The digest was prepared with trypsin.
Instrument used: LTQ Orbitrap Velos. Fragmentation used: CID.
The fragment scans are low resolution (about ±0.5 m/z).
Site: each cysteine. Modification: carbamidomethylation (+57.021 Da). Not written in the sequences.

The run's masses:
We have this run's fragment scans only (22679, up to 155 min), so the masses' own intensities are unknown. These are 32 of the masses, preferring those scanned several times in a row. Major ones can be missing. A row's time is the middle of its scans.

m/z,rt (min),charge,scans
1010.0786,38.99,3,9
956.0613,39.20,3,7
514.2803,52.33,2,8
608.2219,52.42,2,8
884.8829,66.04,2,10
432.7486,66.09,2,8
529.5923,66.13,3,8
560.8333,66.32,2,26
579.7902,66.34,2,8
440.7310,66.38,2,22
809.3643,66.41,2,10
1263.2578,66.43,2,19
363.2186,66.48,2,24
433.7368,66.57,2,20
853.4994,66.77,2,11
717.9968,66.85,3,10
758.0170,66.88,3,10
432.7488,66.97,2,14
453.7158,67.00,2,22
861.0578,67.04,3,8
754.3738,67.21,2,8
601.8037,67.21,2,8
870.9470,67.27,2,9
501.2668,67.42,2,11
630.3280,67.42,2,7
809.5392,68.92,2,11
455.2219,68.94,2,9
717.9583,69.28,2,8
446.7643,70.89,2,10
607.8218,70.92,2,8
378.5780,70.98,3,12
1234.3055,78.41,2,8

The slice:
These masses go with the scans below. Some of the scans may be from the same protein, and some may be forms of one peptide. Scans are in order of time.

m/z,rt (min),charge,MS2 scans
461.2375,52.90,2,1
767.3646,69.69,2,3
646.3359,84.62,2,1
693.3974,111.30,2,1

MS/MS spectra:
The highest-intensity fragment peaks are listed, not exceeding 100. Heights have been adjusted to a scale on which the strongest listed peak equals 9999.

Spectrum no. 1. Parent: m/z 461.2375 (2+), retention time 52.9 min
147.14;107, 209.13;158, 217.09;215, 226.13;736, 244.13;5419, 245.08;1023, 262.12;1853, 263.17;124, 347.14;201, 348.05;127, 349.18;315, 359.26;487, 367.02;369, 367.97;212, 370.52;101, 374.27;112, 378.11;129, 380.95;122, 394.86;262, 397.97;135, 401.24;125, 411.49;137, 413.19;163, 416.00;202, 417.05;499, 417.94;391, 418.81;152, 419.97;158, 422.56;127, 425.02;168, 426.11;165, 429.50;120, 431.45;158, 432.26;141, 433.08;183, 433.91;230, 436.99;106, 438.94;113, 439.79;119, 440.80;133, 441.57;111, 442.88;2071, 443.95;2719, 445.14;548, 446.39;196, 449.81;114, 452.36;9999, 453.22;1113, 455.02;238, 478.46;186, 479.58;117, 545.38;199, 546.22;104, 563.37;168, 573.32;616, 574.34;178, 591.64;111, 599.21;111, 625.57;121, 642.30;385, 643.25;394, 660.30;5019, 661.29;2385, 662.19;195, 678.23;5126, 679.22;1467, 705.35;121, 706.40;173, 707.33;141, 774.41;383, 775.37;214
What each peak is:
y2: 244.13
y3: 359.26
y5: 573.32
y6: 660.30
y7: 774.41
b2: 262.12
b3: 349.18
b6: 678.23
b7: 775.37
y2-H2O: 226.13
y6-H2O: 642.30
y6-NH3: 643.25
p-H2O²⁺: 452.36
y5 iso1: 574.34
b6 iso1: 679.22
Ranking: {"FNSLTDPK": "99%"}

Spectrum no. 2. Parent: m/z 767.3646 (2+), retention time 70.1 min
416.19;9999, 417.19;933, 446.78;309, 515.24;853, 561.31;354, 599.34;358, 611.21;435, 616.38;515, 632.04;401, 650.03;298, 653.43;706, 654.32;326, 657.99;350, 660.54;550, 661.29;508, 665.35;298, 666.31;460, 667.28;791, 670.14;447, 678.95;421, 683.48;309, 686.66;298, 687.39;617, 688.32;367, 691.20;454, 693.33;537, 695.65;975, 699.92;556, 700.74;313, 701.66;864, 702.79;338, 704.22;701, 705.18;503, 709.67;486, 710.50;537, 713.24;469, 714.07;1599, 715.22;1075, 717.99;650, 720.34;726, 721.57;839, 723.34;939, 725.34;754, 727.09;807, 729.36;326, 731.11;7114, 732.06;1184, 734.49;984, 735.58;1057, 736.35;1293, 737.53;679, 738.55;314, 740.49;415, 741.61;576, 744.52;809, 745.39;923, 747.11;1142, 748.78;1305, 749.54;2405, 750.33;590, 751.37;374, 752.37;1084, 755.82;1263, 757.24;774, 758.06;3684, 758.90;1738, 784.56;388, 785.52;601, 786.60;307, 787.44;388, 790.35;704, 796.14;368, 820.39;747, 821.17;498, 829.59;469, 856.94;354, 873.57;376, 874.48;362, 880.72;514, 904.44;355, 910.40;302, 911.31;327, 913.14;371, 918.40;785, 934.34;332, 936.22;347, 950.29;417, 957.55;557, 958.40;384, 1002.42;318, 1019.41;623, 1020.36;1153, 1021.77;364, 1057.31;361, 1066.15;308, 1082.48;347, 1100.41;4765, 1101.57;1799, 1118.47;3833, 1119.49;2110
What each peak is:
y4: 416.19
y5: 515.24
y6: 616.38
y7: 687.39
y8: 744.52
y10: 1020.36
b7: 790.35
b9: 918.40
b10: 1019.41
b11: 1118.47
b11-H2O: 1100.41
p-H2O²⁺: 758.06
y4 iso1: 417.19
b11-H2O iso1: 1101.57
b11 iso1: 1119.49
Ranking: {"DVADIM[Oxidation]EGATVPGSR": "99%"}

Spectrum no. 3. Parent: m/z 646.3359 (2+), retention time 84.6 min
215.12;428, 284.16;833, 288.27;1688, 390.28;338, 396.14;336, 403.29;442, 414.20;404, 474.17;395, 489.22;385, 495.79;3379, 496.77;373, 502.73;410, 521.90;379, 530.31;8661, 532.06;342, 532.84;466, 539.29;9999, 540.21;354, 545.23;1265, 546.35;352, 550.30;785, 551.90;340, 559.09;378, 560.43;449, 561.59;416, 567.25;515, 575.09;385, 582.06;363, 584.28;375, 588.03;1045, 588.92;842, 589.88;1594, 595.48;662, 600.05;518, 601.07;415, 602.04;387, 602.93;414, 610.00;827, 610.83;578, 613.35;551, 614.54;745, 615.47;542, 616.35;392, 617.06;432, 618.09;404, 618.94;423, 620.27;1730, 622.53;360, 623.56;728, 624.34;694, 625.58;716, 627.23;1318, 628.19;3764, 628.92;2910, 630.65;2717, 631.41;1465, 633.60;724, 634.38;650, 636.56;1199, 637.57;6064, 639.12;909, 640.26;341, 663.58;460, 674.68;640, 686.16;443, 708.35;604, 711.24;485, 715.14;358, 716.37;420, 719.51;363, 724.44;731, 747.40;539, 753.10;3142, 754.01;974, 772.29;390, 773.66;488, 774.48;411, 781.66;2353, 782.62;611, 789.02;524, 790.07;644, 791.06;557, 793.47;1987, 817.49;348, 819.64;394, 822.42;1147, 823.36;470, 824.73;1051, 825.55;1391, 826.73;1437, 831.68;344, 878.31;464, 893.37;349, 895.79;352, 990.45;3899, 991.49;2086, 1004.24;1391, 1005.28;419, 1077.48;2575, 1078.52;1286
What each peak is:
y2: 288.27
y4: 474.17
y5: 545.23
y6: 708.35
y7: 822.42
y8: 893.37
y9: 990.45
y9²⁺: 495.79
y10: 1077.48
y10²⁺: 539.29
y11²⁺: 589.88
b2: 215.12
b6: 584.28
b7: 747.40
y10-H2O²⁺: 530.31
b3-H2O: 284.16
b6-NH3: 567.25
p-H2O²⁺: 637.57
y5 iso1: 546.35
y7 iso1: 823.36
y9 iso1: 991.49
y10 iso1: 1078.52
Ranking: {"ITSPANYAADLR": "99%"}

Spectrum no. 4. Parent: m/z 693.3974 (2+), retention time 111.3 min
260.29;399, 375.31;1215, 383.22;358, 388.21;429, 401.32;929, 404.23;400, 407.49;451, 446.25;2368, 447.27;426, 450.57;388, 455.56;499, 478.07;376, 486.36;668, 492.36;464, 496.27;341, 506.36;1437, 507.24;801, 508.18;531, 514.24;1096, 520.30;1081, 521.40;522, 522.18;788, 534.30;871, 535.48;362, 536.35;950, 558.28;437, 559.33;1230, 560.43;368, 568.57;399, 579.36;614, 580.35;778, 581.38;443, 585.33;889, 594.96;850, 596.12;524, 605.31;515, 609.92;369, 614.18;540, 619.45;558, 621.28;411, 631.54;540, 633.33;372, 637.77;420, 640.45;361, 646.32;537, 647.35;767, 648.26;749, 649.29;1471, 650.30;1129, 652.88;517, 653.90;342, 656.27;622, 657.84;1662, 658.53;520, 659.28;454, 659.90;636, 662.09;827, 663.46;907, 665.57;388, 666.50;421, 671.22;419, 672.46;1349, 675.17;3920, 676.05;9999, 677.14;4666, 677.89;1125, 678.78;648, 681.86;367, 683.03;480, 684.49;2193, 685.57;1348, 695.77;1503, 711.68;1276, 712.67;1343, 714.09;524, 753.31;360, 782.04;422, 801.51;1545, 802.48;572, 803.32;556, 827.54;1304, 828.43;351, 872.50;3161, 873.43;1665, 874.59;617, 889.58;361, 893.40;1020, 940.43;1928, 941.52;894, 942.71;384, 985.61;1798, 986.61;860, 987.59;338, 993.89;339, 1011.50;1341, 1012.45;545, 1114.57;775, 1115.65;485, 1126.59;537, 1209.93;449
What each peak is:
y2: 260.29
y3: 375.31
y4: 446.25
y5: 559.33
y6: 672.46
y7: 801.51
y8: 872.50
y9: 985.61
y10: 1114.57
b5: 514.24
b6: 585.33
b8: 827.54
b9: 940.43
b10: 1011.50
b11: 1126.59
b4-H2O: 383.22
b5-H2O: 496.27
a5: 486.36
b4 or y7²⁺: 401.32
p-H2O²⁺: 684.49
y4 iso1: 447.27
y5 iso1: 560.43
y7 iso1: 802.48
b8 iso1: 828.43
y8 iso1: 873.43
b9 iso1: 941.52
y9 iso1: 986.61
b10 iso1: 1012.45
y10 iso1: 1115.65
Ranking: {"TGLEIAEILADLK": "99%"}

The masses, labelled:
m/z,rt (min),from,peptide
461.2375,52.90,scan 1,FNSLTDPK
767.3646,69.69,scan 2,DVADIM[Oxidation]EGATVPGSR
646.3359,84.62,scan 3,ITSPANYAADLR
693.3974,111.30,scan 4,TGLEIAEILADLK